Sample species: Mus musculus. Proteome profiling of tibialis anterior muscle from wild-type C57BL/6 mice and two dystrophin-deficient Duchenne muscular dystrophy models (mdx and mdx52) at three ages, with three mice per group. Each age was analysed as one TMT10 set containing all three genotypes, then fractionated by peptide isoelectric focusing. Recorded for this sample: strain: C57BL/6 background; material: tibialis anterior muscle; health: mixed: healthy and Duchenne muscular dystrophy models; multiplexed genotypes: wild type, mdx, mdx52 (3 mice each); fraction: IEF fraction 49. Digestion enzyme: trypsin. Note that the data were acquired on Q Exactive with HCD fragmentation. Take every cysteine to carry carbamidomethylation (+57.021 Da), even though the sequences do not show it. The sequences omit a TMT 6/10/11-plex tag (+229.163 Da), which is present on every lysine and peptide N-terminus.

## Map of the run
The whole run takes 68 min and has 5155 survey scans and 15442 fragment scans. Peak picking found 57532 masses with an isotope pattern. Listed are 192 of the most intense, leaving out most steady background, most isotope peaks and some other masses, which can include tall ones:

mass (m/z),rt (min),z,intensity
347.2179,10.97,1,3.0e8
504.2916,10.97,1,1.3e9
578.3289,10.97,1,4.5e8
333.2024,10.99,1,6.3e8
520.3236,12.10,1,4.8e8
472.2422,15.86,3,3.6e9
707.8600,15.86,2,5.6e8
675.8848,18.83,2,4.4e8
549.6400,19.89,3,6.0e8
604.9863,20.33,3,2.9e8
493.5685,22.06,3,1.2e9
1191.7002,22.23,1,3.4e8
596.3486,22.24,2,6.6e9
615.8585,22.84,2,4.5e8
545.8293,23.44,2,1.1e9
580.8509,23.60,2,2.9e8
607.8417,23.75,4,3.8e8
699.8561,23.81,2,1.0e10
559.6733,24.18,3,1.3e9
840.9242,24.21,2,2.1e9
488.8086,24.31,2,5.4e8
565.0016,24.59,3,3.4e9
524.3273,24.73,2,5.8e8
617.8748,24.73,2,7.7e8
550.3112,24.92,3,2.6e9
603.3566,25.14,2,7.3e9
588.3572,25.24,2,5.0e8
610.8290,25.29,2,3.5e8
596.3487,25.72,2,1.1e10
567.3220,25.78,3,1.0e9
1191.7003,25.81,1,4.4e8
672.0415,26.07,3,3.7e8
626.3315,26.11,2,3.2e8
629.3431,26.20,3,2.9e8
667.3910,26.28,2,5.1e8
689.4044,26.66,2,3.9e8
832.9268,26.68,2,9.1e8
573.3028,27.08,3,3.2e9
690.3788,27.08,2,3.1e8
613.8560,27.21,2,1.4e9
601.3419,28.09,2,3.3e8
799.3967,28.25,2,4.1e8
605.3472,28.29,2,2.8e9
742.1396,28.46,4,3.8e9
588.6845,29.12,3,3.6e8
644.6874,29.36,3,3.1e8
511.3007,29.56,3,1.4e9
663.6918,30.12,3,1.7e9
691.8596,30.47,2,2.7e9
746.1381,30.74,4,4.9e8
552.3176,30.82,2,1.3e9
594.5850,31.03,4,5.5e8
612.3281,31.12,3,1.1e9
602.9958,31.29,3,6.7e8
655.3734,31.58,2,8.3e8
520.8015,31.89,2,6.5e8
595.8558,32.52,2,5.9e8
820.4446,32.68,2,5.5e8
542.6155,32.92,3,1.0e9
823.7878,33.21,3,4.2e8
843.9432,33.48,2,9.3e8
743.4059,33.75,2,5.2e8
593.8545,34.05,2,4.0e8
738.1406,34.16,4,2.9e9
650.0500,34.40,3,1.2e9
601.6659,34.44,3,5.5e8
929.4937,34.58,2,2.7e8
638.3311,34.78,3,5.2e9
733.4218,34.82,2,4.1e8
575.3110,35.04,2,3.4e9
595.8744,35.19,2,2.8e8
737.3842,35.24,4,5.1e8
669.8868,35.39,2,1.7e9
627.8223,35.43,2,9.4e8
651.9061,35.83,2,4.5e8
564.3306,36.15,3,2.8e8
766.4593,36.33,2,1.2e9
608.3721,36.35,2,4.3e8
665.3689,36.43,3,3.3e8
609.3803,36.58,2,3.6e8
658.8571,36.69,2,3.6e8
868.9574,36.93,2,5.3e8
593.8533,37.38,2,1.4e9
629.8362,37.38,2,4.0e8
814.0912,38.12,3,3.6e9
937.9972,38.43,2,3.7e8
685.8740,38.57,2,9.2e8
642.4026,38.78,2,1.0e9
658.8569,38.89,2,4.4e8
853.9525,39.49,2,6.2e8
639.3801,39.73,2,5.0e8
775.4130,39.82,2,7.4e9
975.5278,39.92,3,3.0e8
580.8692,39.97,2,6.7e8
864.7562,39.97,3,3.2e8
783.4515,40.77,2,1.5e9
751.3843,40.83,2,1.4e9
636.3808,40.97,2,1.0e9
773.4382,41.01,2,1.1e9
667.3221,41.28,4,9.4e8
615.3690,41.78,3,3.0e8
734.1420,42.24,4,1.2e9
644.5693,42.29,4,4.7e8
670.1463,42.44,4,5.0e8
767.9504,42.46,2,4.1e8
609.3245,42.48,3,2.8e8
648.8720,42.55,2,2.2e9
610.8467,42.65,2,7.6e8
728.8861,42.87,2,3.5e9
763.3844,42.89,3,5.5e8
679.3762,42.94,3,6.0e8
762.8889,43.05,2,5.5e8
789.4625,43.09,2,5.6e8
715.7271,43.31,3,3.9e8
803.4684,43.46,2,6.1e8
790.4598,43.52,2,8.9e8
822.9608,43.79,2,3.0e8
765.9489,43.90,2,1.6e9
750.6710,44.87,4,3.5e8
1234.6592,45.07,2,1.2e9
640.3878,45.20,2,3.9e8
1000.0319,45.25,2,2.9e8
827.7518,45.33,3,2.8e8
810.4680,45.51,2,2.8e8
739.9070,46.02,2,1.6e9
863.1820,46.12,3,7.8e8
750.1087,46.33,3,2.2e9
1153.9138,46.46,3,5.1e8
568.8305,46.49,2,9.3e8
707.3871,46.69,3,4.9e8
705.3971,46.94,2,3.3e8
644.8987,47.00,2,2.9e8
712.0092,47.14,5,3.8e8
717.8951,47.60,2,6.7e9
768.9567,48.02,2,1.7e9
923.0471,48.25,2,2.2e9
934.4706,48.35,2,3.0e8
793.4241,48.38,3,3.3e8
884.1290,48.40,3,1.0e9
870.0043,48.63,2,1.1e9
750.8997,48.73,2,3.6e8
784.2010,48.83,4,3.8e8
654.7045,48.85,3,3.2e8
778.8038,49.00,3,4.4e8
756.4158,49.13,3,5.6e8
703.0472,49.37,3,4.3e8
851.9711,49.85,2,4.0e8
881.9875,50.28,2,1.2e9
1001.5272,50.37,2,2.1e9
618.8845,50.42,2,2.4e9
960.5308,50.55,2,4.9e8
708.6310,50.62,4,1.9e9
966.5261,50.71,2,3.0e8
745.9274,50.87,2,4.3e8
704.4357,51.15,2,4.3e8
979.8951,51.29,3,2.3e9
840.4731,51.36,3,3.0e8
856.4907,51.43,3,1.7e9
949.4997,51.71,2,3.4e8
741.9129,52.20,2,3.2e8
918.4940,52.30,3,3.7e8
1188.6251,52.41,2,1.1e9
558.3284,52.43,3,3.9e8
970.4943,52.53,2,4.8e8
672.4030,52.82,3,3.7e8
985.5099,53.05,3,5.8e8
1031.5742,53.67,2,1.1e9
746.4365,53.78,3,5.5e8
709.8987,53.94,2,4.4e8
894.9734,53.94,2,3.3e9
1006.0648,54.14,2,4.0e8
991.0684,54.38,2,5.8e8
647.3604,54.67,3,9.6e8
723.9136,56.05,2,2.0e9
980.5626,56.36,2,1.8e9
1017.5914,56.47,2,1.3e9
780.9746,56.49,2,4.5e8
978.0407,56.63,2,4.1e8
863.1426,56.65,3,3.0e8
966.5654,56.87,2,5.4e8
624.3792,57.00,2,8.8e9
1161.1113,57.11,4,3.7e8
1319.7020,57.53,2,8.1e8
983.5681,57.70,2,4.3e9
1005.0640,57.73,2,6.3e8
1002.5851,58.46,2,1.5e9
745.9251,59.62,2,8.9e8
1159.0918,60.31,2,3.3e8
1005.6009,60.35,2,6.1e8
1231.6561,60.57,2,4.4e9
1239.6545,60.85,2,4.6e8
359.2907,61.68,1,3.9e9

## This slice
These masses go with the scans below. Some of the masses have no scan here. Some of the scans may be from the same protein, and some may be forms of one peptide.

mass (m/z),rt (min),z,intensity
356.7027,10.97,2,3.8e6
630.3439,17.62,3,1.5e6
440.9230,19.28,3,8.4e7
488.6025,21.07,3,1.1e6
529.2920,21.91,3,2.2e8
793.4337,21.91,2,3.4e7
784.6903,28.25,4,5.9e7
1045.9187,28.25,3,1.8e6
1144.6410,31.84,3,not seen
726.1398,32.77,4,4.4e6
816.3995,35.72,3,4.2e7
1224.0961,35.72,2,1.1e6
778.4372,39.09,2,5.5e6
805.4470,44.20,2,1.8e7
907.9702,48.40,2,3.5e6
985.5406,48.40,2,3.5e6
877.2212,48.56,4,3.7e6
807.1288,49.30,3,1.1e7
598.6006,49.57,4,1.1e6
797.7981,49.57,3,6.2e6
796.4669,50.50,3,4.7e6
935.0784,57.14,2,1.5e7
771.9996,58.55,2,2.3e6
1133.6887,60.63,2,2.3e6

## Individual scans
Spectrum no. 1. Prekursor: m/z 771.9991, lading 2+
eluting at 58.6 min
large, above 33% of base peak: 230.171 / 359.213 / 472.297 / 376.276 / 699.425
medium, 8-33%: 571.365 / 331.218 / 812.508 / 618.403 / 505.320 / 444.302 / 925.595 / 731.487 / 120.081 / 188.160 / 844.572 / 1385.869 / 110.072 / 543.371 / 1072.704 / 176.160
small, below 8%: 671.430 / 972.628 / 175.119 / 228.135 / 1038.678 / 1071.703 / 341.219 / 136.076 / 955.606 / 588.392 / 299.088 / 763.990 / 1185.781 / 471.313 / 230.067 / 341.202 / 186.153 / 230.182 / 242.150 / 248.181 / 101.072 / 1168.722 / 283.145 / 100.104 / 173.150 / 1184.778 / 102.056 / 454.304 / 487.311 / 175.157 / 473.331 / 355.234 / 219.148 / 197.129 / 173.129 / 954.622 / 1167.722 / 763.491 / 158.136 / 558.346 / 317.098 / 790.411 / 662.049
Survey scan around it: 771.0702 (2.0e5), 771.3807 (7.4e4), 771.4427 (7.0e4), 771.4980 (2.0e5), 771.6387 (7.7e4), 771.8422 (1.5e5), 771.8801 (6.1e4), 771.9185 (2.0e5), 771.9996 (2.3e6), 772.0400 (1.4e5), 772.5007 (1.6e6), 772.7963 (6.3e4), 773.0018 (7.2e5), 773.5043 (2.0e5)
Explained peaks: imm(Q) (101.072) | imm(E) (102.056) | int. VQ (228.135) | cleaved tag (230.171) | int. QL (242.150) | a1 (331.218) | int. IVQ (341.219) | int. QLL (355.234) | b1 (359.213) | y1 (376.276) | a2 (444.302) | int. IVQL (454.304) | b2 (472.297) | y2-H2O (487.311) | y2 (505.320) | a3 (543.371) | b3 (571.365) | y3 (618.403) | a4 (671.430) | b4 (699.425) | y4 (731.487) | prec-NH3^2 (763.491) | b5 (812.508) | y5 (844.572) | b6 (925.595) | y6-H2O (954.622) | y6-NH3 (955.606) | y6 (972.628) | b7 (1038.678) | y7 (1071.703) | b8 (1167.722) | b8+i (1168.722) | y8 (1184.778)
Best match: EIVQLLLEK (confidence 0.99)

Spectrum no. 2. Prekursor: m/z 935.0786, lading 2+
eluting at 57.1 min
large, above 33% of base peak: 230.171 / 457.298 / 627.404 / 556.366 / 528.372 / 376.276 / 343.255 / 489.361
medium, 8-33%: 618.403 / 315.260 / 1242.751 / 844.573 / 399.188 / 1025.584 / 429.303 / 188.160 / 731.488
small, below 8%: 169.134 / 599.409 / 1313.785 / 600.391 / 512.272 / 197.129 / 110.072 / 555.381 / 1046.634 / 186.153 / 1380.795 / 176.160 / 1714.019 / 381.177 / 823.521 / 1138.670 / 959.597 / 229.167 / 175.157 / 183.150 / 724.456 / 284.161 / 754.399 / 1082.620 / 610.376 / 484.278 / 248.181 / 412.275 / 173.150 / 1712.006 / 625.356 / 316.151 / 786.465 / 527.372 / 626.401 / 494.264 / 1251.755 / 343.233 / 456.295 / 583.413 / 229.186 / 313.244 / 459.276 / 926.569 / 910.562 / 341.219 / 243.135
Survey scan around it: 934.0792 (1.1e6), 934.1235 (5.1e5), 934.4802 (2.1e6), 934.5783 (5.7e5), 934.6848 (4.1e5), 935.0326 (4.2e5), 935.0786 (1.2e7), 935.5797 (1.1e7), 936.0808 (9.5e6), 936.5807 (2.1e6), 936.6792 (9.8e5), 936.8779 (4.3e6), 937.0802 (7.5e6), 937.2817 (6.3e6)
Explained peaks: int. PV-CO (169.134) | int. PV (197.129) | cleaved tag (230.171) | int. IE (243.135) | int. PVS (284.161) | a1 (315.260) | int. SDI (316.151) | b1 (343.255) | y1 (376.276) | int. PVSD (399.188) | a2 (429.303) | b2 (457.298) | y2 (489.361) | int. PVSDI (512.272) | a3 (528.372) | b3 (556.366) | a4 (599.409) | y3-H2O (600.391) | b4-NH3 (610.376) | y3 (618.403) | int. PVSDII (625.356) | b4 (627.404) | b5 (724.456) | y4 (731.488) | b6 (823.521) | y5 (844.573) | b7 (910.562) | prec-NH3^2 (926.569) | y6 (959.597) | b8 (1025.584) | y7 (1046.634) | b9 (1138.670) | y9 (1242.751) | b10 (1251.755) | y10 (1313.785) | b11 (1380.795)
Best match: LNVAPVSDIIEIK (confidence 0.99)

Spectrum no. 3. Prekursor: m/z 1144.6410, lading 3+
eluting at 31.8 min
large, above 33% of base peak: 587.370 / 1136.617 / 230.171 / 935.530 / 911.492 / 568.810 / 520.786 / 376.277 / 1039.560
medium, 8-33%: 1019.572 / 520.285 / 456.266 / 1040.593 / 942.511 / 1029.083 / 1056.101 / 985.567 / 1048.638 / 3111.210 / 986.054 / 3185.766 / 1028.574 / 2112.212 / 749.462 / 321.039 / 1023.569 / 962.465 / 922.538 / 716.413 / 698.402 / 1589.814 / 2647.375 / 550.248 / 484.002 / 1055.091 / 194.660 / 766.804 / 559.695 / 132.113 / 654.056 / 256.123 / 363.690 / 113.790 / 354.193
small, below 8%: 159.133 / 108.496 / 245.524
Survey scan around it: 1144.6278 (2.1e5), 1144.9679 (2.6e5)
Explained peaks: cleaved tag (230.171) | y1 (376.277) | b2 (456.266) | y7^2 (520.285) | y7^2+i (520.786) | int. PPPEE (550.248) | y8^2 (568.810) | y3 (587.370) | y4-H2O (698.402) | y4 (716.413) | b7^2 (749.462) | b10^2 (935.530) | y6 (942.511) | b12-H2O^2 (1019.572) | b12^2 (1028.574) | b12^2+i (1029.083) | y7 (1039.560) | b13-H2O^2 (1055.091) | y8 (1136.617)
Best match: PEPTKKEENEVSAPAPPPEEPNK with an M+1 precursor (confidence 0.90)

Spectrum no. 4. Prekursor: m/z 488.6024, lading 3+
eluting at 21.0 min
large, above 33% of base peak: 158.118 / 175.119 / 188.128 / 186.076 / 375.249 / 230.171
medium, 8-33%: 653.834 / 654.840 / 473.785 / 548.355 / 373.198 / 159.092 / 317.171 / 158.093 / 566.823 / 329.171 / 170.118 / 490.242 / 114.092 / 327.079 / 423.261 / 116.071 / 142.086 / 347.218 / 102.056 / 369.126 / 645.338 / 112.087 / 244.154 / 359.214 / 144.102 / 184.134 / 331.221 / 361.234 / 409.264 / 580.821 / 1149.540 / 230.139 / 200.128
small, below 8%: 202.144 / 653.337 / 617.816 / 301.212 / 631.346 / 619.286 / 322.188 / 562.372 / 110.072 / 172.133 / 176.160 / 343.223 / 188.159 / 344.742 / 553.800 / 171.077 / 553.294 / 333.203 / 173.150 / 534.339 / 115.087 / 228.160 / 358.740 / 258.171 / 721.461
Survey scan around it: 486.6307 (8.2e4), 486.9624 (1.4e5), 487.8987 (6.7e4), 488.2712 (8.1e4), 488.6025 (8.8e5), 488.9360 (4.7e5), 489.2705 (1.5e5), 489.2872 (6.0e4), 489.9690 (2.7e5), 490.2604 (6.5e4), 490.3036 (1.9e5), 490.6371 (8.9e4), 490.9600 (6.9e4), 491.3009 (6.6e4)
Explained peaks: imm(E) (102.056) | imm(R-NH3) (112.087) | y1-NH3 (158.093) | imm(W) (159.092) | y1 (175.119) | cleaved tag (230.171) | a1 (331.221) | b2^2 (358.740) | b1 (359.214) | b3^2 (423.261) | y3 (490.242) | y6^2 (553.294) | b5^2 (580.821) | y4 (619.286) | b6^2 (645.338)
Best match: EKEEWER (confidence 0.98)

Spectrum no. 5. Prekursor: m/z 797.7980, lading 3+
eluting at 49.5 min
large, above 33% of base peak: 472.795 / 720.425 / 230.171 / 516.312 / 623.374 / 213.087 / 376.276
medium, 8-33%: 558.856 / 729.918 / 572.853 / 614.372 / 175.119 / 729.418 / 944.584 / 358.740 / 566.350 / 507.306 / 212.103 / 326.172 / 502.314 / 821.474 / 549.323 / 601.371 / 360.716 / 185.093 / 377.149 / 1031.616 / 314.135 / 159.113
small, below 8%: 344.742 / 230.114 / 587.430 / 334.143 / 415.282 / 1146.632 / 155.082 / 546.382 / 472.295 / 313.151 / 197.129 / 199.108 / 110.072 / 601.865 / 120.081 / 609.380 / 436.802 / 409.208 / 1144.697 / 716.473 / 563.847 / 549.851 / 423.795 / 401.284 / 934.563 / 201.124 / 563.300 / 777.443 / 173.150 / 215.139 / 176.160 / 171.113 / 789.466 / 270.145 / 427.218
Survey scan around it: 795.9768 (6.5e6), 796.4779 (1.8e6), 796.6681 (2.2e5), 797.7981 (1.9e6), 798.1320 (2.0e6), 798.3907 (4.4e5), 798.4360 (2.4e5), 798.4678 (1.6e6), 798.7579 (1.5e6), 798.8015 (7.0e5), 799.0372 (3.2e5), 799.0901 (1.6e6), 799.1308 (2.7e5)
Explained peaks: int. PG (155.082) | int. TP-CO (171.113) | int. PD-CO (185.093) | int. IT-H2O (197.129) | int. TP (199.108) | int. SI (201.124) | int. PD (213.087) | int. IT (215.139) | cleaved tag (230.171) | int. TPD (314.135) | int. PDI (326.172) | b2^2 (358.740) | y4^2 (360.716) | y1 (376.276) | b3^2 (415.282) | int. ITPD (427.218) | b4^2 (472.795) | b5-H2O^2 (507.306) | b5^2 (516.312) | y2-NH3 (549.323) | b6-H2O^2 (563.847) | y2 (566.350) | b6^2 (572.853) | b1 (587.430) | b7-H2O^2 (614.372) | y3 (623.374) | b2 (716.473) | y4 (720.425) | b9^2 (729.418) | b9^2+i (729.918) | b10-NH3^2 (777.443) | y5 (821.474) | y6 (934.563) | b4 (944.584) | b5 (1031.616) | b6 (1144.697) | y8 (1146.632)
Best match: KELDSITPDITPGW[+3.9949]K (confidence 0.90)

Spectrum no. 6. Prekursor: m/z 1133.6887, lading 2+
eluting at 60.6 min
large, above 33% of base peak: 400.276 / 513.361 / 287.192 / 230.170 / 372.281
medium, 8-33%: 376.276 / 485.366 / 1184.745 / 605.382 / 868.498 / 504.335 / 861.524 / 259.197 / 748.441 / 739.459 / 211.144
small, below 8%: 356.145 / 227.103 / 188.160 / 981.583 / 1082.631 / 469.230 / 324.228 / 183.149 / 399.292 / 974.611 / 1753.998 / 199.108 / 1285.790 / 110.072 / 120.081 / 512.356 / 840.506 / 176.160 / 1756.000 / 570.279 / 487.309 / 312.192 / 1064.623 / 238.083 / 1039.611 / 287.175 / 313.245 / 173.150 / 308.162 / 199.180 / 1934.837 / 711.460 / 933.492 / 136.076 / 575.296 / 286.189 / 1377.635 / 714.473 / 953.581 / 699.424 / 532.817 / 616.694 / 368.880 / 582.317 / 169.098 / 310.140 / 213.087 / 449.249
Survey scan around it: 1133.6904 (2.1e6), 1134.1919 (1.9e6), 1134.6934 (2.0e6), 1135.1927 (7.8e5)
Explained peaks: int. LP-CO (183.149) | int. TP (199.108) | int. LP (211.144) | int. PE (227.103) | cleaved tag (230.170) | a1 (259.197) | b1 (287.192) | int. LTP (312.192) | int. LLP (324.228) | int. PEE (356.145) | a2 (372.281) | y1 (376.276) | b2 (400.276) | int. LPEE (469.230) | a3 (485.366) | y2-NH3 (487.309) | y2 (504.335) | b3 (513.361) | int. PEELT (570.279) | y3 (605.382) | a5 (711.460) | b5 (739.459) | y4 (748.441) | a6 (840.506) | y5 (861.524) | b6 (868.498) | a7 (953.581) | y6 (974.611) | b7 (981.583) | b8-H2O (1064.623) | b8 (1082.631) | y8 (1184.745) | y9 (1285.790)
Best match: GLLPEELTPLILE[+14.0157]TQK (confidence 0.90)

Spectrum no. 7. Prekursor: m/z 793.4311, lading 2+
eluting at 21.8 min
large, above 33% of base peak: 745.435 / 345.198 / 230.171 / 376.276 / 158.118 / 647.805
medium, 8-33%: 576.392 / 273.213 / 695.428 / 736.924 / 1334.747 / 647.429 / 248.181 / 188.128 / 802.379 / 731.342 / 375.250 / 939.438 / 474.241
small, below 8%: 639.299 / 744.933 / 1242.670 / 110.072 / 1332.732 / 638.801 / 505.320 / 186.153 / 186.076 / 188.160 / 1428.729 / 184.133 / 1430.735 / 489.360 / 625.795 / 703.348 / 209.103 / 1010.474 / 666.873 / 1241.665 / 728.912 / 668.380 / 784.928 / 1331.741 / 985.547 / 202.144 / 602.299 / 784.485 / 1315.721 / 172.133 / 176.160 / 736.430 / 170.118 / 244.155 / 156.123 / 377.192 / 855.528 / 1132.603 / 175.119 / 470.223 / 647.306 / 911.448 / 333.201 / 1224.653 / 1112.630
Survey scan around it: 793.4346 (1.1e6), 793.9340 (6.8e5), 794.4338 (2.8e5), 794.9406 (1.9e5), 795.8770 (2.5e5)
Explained peaks: imm(H) (110.072) | cleaved tag (230.171) | b1 (345.198) | y1 (376.276) | b7^2 (470.223) | b2 (474.241) | y2 (489.360) | y3 (576.392) | b4 (602.299) | y4 (647.429) | a5 (703.348) | b5 (731.342) | y5 (784.485) | b6 (802.379) | y6 (855.528) | a7 (911.448) | b7 (939.438) | b8 (1010.474) | y9 (1112.630) | y10-NH3 (1224.653) | y10 (1241.665)
Best match: N[+0.9840]EAGEAHASIK (confidence 0.99)

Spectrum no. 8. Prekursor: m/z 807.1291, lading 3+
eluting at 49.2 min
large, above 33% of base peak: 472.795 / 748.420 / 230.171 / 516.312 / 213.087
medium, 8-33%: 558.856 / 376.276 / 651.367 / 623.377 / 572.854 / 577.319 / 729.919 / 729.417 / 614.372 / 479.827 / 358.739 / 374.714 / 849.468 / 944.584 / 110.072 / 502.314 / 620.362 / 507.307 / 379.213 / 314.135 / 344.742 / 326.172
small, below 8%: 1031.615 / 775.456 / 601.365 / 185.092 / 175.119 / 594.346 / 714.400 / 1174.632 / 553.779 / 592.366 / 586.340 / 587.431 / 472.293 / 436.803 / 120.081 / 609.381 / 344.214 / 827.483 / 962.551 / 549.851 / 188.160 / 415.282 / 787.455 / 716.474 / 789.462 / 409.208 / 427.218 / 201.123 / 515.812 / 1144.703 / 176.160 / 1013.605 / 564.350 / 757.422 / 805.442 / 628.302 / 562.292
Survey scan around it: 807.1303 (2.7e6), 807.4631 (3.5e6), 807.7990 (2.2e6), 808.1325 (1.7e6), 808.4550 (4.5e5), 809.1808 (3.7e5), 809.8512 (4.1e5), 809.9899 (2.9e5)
Relative to scan 5, this peptide measures about 27.99 Da heavier. Recurring here: scan 5's b4, b4^2, b5, b5^2, b6, b6^2, b9^2 and y1. Moved by the same mass, divided by the ion's charge: that scan's y2 to 594.346, y3 to 651.367, y4 to 748.420, y4^2 to 374.714, y5 to 849.468.
Explained peaks: int. PD-CO (185.092) | int. SI (201.123) | int. PD (213.087) | cleaved tag (230.171) | int. TPD (314.135) | int. PDI (326.172) | b2^2 (358.739) | y4^2 (374.714) | y1 (376.276) | b3^2 (415.282) | int. ITPD (427.218) | b4^2 (472.795) | b5-H2O^2 (507.307) | b5^2 (516.312) | b6^2 (572.854) | y2-NH3 (577.319) | b1 (587.431) | y2 (594.346) | b7-H2O^2 (614.372) | b7^2 (623.377) | y3 (651.367) | b2 (716.474) | b9^2 (729.417) | b9^2+i (729.919) | y4 (748.420) | b11-H2O^2 (827.483) | y5 (849.468) | b4 (944.584) | y6 (962.551) | b5-H2O (1013.605) | b5 (1031.615) | b6 (1144.703) | y8 (1174.632)
Best match: KELDSITPDITPGW[+31.9898]K (confidence 0.90)

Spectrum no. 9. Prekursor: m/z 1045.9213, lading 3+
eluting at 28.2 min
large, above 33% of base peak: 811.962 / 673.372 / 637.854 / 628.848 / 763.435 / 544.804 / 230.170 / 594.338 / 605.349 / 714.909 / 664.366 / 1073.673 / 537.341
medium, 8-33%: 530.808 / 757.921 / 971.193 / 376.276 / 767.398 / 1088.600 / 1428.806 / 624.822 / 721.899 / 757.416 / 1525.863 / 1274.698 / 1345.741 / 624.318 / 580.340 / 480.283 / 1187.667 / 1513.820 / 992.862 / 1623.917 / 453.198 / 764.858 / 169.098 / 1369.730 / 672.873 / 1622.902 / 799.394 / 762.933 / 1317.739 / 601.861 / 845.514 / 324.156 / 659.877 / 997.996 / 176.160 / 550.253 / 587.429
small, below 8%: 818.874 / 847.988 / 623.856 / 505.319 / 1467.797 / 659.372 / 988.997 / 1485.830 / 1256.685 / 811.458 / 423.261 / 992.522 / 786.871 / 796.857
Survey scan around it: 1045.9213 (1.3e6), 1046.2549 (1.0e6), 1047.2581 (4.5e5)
Explained peaks: int. AP (169.098) | cleaved tag (230.170) | int. PPE (324.156) | y1 (376.276) | b3^2 (423.261) | int. PPEE (453.198) | b4^2 (480.283) | y2 (505.319) | y5^2 (537.341) | b5^2 (544.804) | int. PPPEE (550.253) | b1 (587.429) | b6^2 (594.338) | y6^2 (601.861) | b7-H2O^2 (628.848) | b7^2 (637.854) | b8-H2O^2 (664.366) | b8^2 (673.372) | y8^2 (714.909) | b9^2 (721.899) | b10^2 (757.416) | b10^2+i (757.921) | y9^2 (763.435) | y10^2 (811.962) | b3 (845.514) | y5 (1073.673) | b5 (1088.600) | b6 (1187.667) | b7-H2O (1256.685) | b7 (1274.698) | a8 (1317.739) | b8 (1345.741) | y8 (1428.806) | a10 (1485.830) | b10 (1513.820) | y9 (1525.863)
Best match: KEENEVSAPAPPPEEPNKEK (confidence 0.99)

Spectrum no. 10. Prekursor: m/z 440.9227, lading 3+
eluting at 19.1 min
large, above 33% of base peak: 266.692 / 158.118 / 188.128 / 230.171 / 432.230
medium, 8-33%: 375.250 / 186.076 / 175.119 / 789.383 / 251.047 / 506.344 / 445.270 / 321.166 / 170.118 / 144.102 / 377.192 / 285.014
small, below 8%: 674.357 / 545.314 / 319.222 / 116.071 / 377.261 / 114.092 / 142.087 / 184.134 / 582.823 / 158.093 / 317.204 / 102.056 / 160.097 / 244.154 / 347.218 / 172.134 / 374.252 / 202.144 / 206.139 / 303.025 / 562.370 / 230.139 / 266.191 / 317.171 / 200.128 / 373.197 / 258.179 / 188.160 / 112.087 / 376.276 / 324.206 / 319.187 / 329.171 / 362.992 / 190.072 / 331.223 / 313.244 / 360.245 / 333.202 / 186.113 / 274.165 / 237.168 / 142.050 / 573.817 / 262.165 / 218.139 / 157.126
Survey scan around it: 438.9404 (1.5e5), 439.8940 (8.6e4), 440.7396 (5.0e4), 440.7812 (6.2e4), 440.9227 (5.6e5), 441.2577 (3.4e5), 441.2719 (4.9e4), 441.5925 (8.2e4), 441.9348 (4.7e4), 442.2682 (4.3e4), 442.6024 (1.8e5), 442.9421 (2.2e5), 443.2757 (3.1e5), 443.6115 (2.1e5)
Explained peaks: imm(E) (102.056) | imm(R-NH3) (112.087) | y1-NH3 (158.093) | y1 (175.119) | cleaved tag (230.171) | y2-NH3^2 (258.179) | y2^2 (266.692) | b1 (317.204) | y3^2 (324.206) | b2 (432.230) | y5^2 (445.270) | b3 (545.314) | b4 (674.357) | b5 (789.383)
Best match: SDLEDKR (confidence 0.99)

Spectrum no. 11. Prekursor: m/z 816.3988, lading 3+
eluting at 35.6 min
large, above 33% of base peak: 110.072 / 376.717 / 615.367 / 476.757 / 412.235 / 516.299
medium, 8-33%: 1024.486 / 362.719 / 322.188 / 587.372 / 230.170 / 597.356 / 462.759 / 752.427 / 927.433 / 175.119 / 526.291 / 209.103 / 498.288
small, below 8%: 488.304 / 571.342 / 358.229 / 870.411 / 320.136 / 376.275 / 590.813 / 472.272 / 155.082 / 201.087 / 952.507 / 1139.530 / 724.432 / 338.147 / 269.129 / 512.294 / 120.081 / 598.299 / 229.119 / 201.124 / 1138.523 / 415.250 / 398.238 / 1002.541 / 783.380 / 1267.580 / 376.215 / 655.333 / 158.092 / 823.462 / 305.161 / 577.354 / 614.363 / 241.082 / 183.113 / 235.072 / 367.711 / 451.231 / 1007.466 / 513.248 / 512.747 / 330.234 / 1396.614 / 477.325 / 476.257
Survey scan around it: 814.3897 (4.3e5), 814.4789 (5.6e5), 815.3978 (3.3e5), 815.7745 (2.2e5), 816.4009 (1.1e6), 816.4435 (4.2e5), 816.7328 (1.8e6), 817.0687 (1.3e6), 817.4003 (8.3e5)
Explained peaks: imm(H) (110.072) | imm(F) (120.081) | int. PG (155.082) | y1-NH3 (158.092) | y1 (175.119) | int. TV-H2O (183.113) | int. AE (201.087) | int. TV (201.124) | int. HA (209.103) | int. EV (229.119) | cleaved tag (230.170) | y2-NH3 (305.161) | int. HAE-H2O (320.136) | y2 (322.188) | a1 (330.234) | int. HAE (338.147) | b1 (358.229) | b5-H2O^2 (367.711) | b5^2 (376.717) | b6^2 (412.235) | b2 (415.250) | y3 (451.231) | b7^2 (476.757) | a3 (488.304) | b3-H2O (498.288) | y9^2 (512.747) | y9^2+i (513.248) | b3 (516.299) | b8^2 (526.291) | a4 (587.372) | b9^2 (590.813) | b4-H2O (597.356) | y4 (598.299) | b4 (615.367) | b10^2 (655.333) | a5 (724.432) | b5 (752.427) | y6 (783.380) | b6 (823.462) | y7 (870.411) | y8 (927.433) | b7 (952.507) | y9-NH3 (1007.466) | y9 (1024.486) | y10 (1138.523) | y10+i (1139.530) | y11 (1267.580) | y12 (1396.614)
Best match: QGTVHAEVEENPGSGQFEFR (confidence 0.99)

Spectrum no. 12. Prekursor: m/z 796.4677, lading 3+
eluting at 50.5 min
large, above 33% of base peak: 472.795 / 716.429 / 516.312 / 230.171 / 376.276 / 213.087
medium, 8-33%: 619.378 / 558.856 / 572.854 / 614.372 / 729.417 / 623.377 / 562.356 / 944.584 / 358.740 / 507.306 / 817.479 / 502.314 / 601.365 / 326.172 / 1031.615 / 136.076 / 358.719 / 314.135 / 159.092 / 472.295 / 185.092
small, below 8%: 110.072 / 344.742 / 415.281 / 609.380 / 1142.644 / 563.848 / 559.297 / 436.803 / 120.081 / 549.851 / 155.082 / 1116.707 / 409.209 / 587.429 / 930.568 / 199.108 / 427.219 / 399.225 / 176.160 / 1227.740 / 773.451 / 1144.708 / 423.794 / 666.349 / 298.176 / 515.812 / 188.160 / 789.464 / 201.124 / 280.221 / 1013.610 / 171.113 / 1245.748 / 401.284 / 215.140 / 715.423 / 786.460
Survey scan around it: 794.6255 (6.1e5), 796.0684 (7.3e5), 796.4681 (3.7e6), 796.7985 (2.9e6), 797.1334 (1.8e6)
Compared with scan 5, this peptide measures about 3.99 Da lighter. Shared peaks include scan 5's b4, b4^2, b5, b5^2, b6, b6^2, b9^2 and y1. Moved by the same mass, divided by the ion's charge: that scan's y2 to 562.356, y3 to 619.378, y4 to 716.429, y4^2 to 358.719, y5 to 817.479.
Explained peaks: int. PG (155.082) | imm(W) (159.092) | int. TP-CO (171.113) | int. PD-CO (185.092) | int. TP (199.108) | int. SI (201.124) | int. PD (213.087) | int. IT (215.140) | cleaved tag (230.171) | int. TPD (314.135) | int. PDI (326.172) | y4^2 (358.719) | b2^2 (358.740) | y1 (376.276) | int. SITP (399.225) | b3^2 (415.281) | int. ITPD (427.219) | b4^2 (472.795) | b5-H2O^2 (507.306) | b5^2 (516.312) | y2 (562.356) | b6-H2O^2 (563.848) | b6^2 (572.854) | b1 (587.429) | y3-H2O (601.365) | b7-H2O^2 (614.372) | y3 (619.378) | b7^2 (623.377) | y4 (716.429) | b9^2 (729.417) | y5 (817.479) | y6 (930.568) | b4 (944.584) | b5-H2O (1013.610) | b5 (1031.615) | a6 (1116.707) | y8 (1142.644) | b6 (1144.708) | b7-H2O (1227.740) | b7 (1245.748)
Best match: KELDSITPDITPGWK (confidence 0.99)

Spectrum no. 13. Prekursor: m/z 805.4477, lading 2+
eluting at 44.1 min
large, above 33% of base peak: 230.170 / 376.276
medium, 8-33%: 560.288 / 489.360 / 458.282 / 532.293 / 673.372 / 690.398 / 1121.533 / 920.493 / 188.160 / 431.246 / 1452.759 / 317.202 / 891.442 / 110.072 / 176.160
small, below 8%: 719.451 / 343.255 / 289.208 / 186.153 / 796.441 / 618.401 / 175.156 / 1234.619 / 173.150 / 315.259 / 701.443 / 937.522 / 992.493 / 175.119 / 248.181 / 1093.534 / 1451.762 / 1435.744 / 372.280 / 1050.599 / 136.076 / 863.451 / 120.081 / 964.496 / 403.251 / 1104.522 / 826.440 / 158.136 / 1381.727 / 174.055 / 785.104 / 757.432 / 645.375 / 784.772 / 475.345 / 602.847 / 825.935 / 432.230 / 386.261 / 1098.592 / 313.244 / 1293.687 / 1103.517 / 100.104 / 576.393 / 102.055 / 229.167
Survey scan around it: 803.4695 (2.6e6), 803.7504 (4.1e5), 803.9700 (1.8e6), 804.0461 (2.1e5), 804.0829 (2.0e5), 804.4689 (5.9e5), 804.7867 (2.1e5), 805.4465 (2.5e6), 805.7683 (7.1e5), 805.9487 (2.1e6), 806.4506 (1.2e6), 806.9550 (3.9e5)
Explained peaks: imm(E) (102.055) | cleaved tag (230.170) | a1 (289.208) | b1 (317.202) | y1 (376.276) | a2 (403.251) | b2 (431.246) | y2 (489.360) | a3 (532.293) | b3 (560.288) | y3 (618.401) | a4 (645.375) | b4 (673.372) | y4-H2O (701.443) | y4 (719.451) | prec-H2O^2 (796.441) | a5 (863.451) | b5 (891.442) | y5-NH3 (920.493) | y5 (937.522) | a6 (964.496) | b6 (992.493) | y6 (1050.599) | a7 (1093.534) | b7-H2O (1103.517) | b7-H2O+i (1104.522) | b7 (1121.533) | b8 (1234.619) | y8 (1293.687)
Best match: SNELW[+31.9898]TEIK (confidence 0.90)

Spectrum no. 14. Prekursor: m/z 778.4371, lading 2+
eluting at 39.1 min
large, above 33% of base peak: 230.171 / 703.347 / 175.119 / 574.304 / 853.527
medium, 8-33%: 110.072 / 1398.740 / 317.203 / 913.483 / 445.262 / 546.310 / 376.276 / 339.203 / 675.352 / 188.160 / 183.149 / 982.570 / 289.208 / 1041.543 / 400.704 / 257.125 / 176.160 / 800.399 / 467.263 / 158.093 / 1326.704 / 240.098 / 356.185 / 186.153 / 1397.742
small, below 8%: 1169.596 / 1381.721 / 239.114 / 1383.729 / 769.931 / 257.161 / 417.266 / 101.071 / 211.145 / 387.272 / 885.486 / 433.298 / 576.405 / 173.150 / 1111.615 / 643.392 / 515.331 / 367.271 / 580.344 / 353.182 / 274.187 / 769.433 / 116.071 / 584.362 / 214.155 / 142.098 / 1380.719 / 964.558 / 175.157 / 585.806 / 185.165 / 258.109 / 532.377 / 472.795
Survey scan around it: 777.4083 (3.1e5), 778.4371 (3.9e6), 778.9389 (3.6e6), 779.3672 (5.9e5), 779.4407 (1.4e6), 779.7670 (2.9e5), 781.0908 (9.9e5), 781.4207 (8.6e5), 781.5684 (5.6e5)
Explained peaks: imm(Q) (101.071) | y1-NH3 (158.093) | y1 (175.119) | int. PI-CO (183.149) | int. PI (211.145) | cleaved tag (230.171) | int. QE-H2O (240.098) | int. QQ (257.125) | y2-NH3 (257.161) | int. QE (258.109) | y2 (274.187) | a1 (289.208) | b1 (317.203) | int. PIQ (339.203) | y3 (387.272) | a2 (417.266) | b2 (445.262) | int. PIQQ (467.263) | y4 (515.331) | a3 (546.310) | b3 (574.304) | int. PIQQL (580.344) | y5 (643.392) | a4 (675.352) | b4 (703.347) | prec-H2O^2 (769.433) | prec-NH3^2 (769.931) | b5 (800.399) | y7 (853.527) | a6 (885.486) | b6 (913.483) | y8-H2O (964.558) | y8 (982.570) | b7 (1041.543) | y9 (1111.615) | b8 (1169.596)
Best match: SQEEPIQQLVR (confidence 0.99)

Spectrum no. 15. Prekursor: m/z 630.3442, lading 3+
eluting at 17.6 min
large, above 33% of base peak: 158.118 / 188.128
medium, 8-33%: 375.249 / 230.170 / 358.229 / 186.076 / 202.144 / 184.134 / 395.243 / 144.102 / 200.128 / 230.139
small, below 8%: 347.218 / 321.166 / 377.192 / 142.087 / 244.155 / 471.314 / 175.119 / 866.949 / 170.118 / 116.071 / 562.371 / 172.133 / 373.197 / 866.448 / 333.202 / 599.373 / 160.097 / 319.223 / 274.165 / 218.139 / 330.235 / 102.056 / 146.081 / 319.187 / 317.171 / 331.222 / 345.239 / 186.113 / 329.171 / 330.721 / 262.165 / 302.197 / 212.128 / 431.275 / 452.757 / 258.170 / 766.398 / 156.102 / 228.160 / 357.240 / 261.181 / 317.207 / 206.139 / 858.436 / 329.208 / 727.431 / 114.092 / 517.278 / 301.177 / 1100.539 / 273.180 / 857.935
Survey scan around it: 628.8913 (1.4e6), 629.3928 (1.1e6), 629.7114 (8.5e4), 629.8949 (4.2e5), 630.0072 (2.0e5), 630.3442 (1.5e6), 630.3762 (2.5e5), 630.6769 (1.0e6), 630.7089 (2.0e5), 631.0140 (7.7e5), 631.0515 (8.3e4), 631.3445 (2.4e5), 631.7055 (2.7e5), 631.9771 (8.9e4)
Explained peaks: imm(E) (102.056) | y1 (175.119) | cleaved tag (230.170) | a1 (330.235) | y3^2 (330.721) | b1 (358.229) | y4^2 (395.243) | y5^2 (452.757) | b2 (471.314) | y6^2 (517.278) | b3 (599.373) | b4 (727.431) | y10^2 (766.398) | b7 (1100.539)
Best match: QIQQEEDEKQR (confidence 0.90)

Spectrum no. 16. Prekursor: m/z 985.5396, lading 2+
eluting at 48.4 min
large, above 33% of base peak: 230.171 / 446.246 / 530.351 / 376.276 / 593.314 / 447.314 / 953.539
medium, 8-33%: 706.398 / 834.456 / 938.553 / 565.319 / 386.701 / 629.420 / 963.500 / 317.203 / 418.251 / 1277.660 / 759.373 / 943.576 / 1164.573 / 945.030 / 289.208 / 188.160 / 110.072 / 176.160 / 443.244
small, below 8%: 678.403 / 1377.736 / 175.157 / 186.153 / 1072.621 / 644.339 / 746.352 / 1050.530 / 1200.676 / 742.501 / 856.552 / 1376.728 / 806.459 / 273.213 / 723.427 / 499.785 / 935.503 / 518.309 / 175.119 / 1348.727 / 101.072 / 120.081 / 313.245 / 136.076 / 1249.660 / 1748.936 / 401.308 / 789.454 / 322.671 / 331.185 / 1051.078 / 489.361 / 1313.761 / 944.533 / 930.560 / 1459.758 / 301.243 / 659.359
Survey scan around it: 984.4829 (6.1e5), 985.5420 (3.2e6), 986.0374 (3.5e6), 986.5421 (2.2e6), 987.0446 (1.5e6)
Explained peaks: imm(Q) (101.072) | imm(F) (120.081) | cleaved tag (230.171) | a1 (289.208) | b1 (317.203) | y1 (376.276) | a2 (418.251) | b2 (446.246) | y2 (447.314) | y3-CH4SO (530.351) | a3 (565.319) | b3 (593.314) | y4-CH4SO (629.420) | a4 (678.403) | b4 (706.398) | y5-CH4SO (742.501) | a5 (806.459) | b5 (834.456) | y6-CH4SO (856.552) | a6 (935.503) | y7-CH4SO (943.576) | prec-CH4SO^2 (953.539) | b6 (963.500) | b7 (1050.530) | y8-CH4SO (1072.621) | b8 (1164.573) | y9-CH4SO (1200.676) | a9 (1249.660) | b9 (1277.660) | y10-CH4SO (1313.761) | a10 (1348.727) | b10 (1376.728) | b10+i (1377.736) | b11-CH4SO (1459.758)
Best match: SEFLQESNLVM[+15.9949]AK (confidence 0.99)

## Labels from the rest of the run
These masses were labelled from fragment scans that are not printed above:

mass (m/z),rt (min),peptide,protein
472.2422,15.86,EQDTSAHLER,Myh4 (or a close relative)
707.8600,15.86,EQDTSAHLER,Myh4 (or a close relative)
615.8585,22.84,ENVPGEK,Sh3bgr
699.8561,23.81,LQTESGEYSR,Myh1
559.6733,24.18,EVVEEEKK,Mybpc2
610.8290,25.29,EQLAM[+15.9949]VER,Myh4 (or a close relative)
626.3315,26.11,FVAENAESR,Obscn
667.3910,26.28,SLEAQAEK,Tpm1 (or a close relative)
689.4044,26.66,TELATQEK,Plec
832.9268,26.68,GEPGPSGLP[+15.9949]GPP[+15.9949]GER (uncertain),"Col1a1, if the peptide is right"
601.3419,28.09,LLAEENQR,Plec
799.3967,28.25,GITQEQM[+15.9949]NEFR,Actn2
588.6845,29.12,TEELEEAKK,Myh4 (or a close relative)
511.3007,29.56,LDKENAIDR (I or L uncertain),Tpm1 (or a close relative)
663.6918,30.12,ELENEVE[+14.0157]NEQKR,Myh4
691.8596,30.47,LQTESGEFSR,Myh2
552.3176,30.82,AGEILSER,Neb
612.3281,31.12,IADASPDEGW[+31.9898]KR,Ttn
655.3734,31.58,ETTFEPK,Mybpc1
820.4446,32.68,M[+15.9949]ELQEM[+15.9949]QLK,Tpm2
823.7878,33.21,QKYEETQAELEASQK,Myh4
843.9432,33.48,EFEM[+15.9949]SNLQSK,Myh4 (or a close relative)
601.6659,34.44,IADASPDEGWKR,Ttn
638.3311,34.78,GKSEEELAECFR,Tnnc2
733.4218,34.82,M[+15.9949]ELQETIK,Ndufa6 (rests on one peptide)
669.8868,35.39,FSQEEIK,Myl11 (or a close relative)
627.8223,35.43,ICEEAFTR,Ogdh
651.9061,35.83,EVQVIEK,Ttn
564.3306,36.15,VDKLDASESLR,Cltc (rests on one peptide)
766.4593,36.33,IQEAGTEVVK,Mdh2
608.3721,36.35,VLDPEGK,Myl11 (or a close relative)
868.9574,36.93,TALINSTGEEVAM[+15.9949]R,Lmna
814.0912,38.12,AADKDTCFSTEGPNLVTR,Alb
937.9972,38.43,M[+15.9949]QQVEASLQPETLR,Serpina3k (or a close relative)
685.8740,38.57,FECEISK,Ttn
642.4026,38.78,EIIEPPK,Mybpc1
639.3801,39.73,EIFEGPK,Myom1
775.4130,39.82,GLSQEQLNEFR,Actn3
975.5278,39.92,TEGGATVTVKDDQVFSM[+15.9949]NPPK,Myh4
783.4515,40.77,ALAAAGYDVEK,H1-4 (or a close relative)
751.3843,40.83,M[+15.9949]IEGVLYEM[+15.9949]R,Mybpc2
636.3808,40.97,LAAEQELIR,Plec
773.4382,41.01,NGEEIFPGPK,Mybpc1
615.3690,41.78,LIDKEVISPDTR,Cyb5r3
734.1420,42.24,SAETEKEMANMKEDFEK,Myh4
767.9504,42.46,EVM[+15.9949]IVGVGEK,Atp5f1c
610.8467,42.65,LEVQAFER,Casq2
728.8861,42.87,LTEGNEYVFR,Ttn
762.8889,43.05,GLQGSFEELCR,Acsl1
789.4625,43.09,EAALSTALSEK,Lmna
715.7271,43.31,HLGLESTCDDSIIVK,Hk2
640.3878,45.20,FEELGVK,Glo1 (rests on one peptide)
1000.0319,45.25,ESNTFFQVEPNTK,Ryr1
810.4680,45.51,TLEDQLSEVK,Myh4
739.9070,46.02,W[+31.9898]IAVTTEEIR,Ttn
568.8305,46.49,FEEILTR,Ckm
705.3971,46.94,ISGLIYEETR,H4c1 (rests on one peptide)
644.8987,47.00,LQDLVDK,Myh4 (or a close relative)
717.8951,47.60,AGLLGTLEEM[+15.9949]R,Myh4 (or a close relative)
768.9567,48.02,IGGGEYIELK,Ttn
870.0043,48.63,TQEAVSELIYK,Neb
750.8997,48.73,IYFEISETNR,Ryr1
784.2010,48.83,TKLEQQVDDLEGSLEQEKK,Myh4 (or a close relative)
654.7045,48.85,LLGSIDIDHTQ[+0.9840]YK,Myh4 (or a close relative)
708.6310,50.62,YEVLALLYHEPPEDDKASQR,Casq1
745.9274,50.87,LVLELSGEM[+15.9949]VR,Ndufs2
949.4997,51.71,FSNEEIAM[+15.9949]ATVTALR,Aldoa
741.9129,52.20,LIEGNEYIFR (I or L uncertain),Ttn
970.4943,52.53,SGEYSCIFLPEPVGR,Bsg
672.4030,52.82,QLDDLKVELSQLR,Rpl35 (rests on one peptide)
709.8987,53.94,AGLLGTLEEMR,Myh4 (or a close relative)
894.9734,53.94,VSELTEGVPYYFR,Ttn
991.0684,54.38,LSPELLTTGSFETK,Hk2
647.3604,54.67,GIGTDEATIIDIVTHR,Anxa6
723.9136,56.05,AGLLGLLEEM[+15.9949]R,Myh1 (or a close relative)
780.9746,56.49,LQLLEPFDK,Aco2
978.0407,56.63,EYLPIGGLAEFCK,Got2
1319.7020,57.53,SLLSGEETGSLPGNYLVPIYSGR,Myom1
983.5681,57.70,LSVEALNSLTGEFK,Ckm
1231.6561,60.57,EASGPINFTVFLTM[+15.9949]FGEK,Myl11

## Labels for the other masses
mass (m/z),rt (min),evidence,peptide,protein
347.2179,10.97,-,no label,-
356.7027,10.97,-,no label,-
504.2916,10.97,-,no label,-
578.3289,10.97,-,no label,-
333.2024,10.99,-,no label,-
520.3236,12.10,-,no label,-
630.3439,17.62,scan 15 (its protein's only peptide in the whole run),QIQQEEDEKQR,Ssna1 (rests on one peptide)
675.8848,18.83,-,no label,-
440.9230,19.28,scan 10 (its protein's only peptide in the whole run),SDLEDKR,Dnah12 (or a close relative) (rests on one peptide)
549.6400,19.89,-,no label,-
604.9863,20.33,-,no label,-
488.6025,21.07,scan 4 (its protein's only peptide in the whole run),EKEEWER,Itsn2 (rests on one peptide)
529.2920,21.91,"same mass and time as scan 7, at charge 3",N[+0.9840]EAGEAHASIK,Mybpc1
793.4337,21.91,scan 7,N[+0.9840]EAGEAHASIK,Mybpc1
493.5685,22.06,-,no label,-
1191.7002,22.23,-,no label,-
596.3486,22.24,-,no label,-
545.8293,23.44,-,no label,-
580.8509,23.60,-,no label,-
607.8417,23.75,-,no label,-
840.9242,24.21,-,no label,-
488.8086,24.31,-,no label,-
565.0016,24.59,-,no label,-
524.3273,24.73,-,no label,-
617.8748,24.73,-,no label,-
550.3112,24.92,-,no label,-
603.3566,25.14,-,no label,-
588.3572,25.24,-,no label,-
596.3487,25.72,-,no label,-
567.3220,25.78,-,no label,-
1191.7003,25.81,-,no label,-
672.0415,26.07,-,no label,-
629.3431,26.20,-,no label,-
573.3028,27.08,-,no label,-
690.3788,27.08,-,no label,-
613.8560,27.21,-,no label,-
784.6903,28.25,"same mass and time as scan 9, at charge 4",KEENEVSAPAPPPEEPNKEK,Mybpc1
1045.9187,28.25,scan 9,KEENEVSAPAPPPEEPNKEK,Mybpc1
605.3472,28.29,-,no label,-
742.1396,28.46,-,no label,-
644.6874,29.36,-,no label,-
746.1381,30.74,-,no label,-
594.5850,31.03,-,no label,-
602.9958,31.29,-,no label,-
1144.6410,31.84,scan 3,PEPTKKEENEVSAPAPPPEEPNK with an M+1 precursor,Mybpc1
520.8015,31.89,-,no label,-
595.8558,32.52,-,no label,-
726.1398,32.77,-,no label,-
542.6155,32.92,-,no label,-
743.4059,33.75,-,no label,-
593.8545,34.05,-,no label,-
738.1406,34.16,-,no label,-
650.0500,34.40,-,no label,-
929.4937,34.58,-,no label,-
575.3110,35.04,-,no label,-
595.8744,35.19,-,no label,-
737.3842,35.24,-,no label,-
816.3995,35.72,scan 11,QGTVHAEVEENPGSGQFEFR,Timm21
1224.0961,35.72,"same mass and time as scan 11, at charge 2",QGTVHAEVEENPGSGQFEFR,Timm21
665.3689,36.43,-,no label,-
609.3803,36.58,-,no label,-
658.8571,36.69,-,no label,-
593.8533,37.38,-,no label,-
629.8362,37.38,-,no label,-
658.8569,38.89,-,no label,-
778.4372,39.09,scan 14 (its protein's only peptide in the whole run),SQEEPIQQLVR,Slc7a6os (rests on one peptide)
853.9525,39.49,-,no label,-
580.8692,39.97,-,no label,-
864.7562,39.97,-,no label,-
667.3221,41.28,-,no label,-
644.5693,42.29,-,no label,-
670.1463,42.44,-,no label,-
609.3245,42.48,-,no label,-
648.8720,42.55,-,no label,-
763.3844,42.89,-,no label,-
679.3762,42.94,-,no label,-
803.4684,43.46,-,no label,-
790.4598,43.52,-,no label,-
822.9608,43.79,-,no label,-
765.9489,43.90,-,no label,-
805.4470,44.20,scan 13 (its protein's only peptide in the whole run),SNELW[+31.9898]TEIK,Cse1l (rests on one peptide)
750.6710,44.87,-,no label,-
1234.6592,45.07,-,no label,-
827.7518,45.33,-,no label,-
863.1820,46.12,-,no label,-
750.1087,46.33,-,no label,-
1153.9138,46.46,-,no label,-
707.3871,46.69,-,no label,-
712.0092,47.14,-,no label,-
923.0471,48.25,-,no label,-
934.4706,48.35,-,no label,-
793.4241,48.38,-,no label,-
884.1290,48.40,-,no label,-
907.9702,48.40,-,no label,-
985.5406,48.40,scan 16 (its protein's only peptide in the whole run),SEFLQESNLVM[+15.9949]AK,Ttc7b (rests on one peptide)
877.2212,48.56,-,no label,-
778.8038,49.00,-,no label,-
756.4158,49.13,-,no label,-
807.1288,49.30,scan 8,KELDSITPDITPGW[+31.9898]K,Immt
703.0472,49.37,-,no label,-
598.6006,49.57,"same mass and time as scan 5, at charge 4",KELDSITPDITPGW[+3.9949]K,Immt
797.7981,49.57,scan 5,KELDSITPDITPGW[+3.9949]K,Immt
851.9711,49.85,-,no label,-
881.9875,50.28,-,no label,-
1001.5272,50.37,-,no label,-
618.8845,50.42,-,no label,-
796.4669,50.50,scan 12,KELDSITPDITPGWK,Immt
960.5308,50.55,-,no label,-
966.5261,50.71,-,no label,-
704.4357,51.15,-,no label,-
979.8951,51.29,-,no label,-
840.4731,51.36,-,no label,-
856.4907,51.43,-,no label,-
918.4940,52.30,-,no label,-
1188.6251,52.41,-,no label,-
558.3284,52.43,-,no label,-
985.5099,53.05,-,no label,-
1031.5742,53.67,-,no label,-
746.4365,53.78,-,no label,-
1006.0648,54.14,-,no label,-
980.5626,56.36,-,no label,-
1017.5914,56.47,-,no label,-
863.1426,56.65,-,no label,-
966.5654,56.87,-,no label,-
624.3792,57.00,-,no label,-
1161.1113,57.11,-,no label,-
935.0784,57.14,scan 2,LNVAPVSDIIEIK,Etfa
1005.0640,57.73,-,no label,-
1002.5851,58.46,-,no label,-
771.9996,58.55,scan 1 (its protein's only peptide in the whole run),EIVQLLLEK,Rnasel (rests on one peptide)
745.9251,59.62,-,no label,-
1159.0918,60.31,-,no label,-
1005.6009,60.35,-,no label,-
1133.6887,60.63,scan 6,GLLPEELTPLILE[+14.0157]TQK,Etfa
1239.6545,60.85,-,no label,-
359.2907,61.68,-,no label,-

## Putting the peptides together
- Scans 2 and 6: 2 peptides of Electron transfer flavoprotein subunit alpha, mitochondrial (Etfa, Q99LC5). These scans cover residues 86-101 and 127-139 of its 333 residues.
- Scans 3, 7 and 9: 3 peptides of Myosin-binding protein C, slow-type (Mybpc1, Q6P6L5). These scans cover residues 2-26 and 604-614 of its 1124 residues.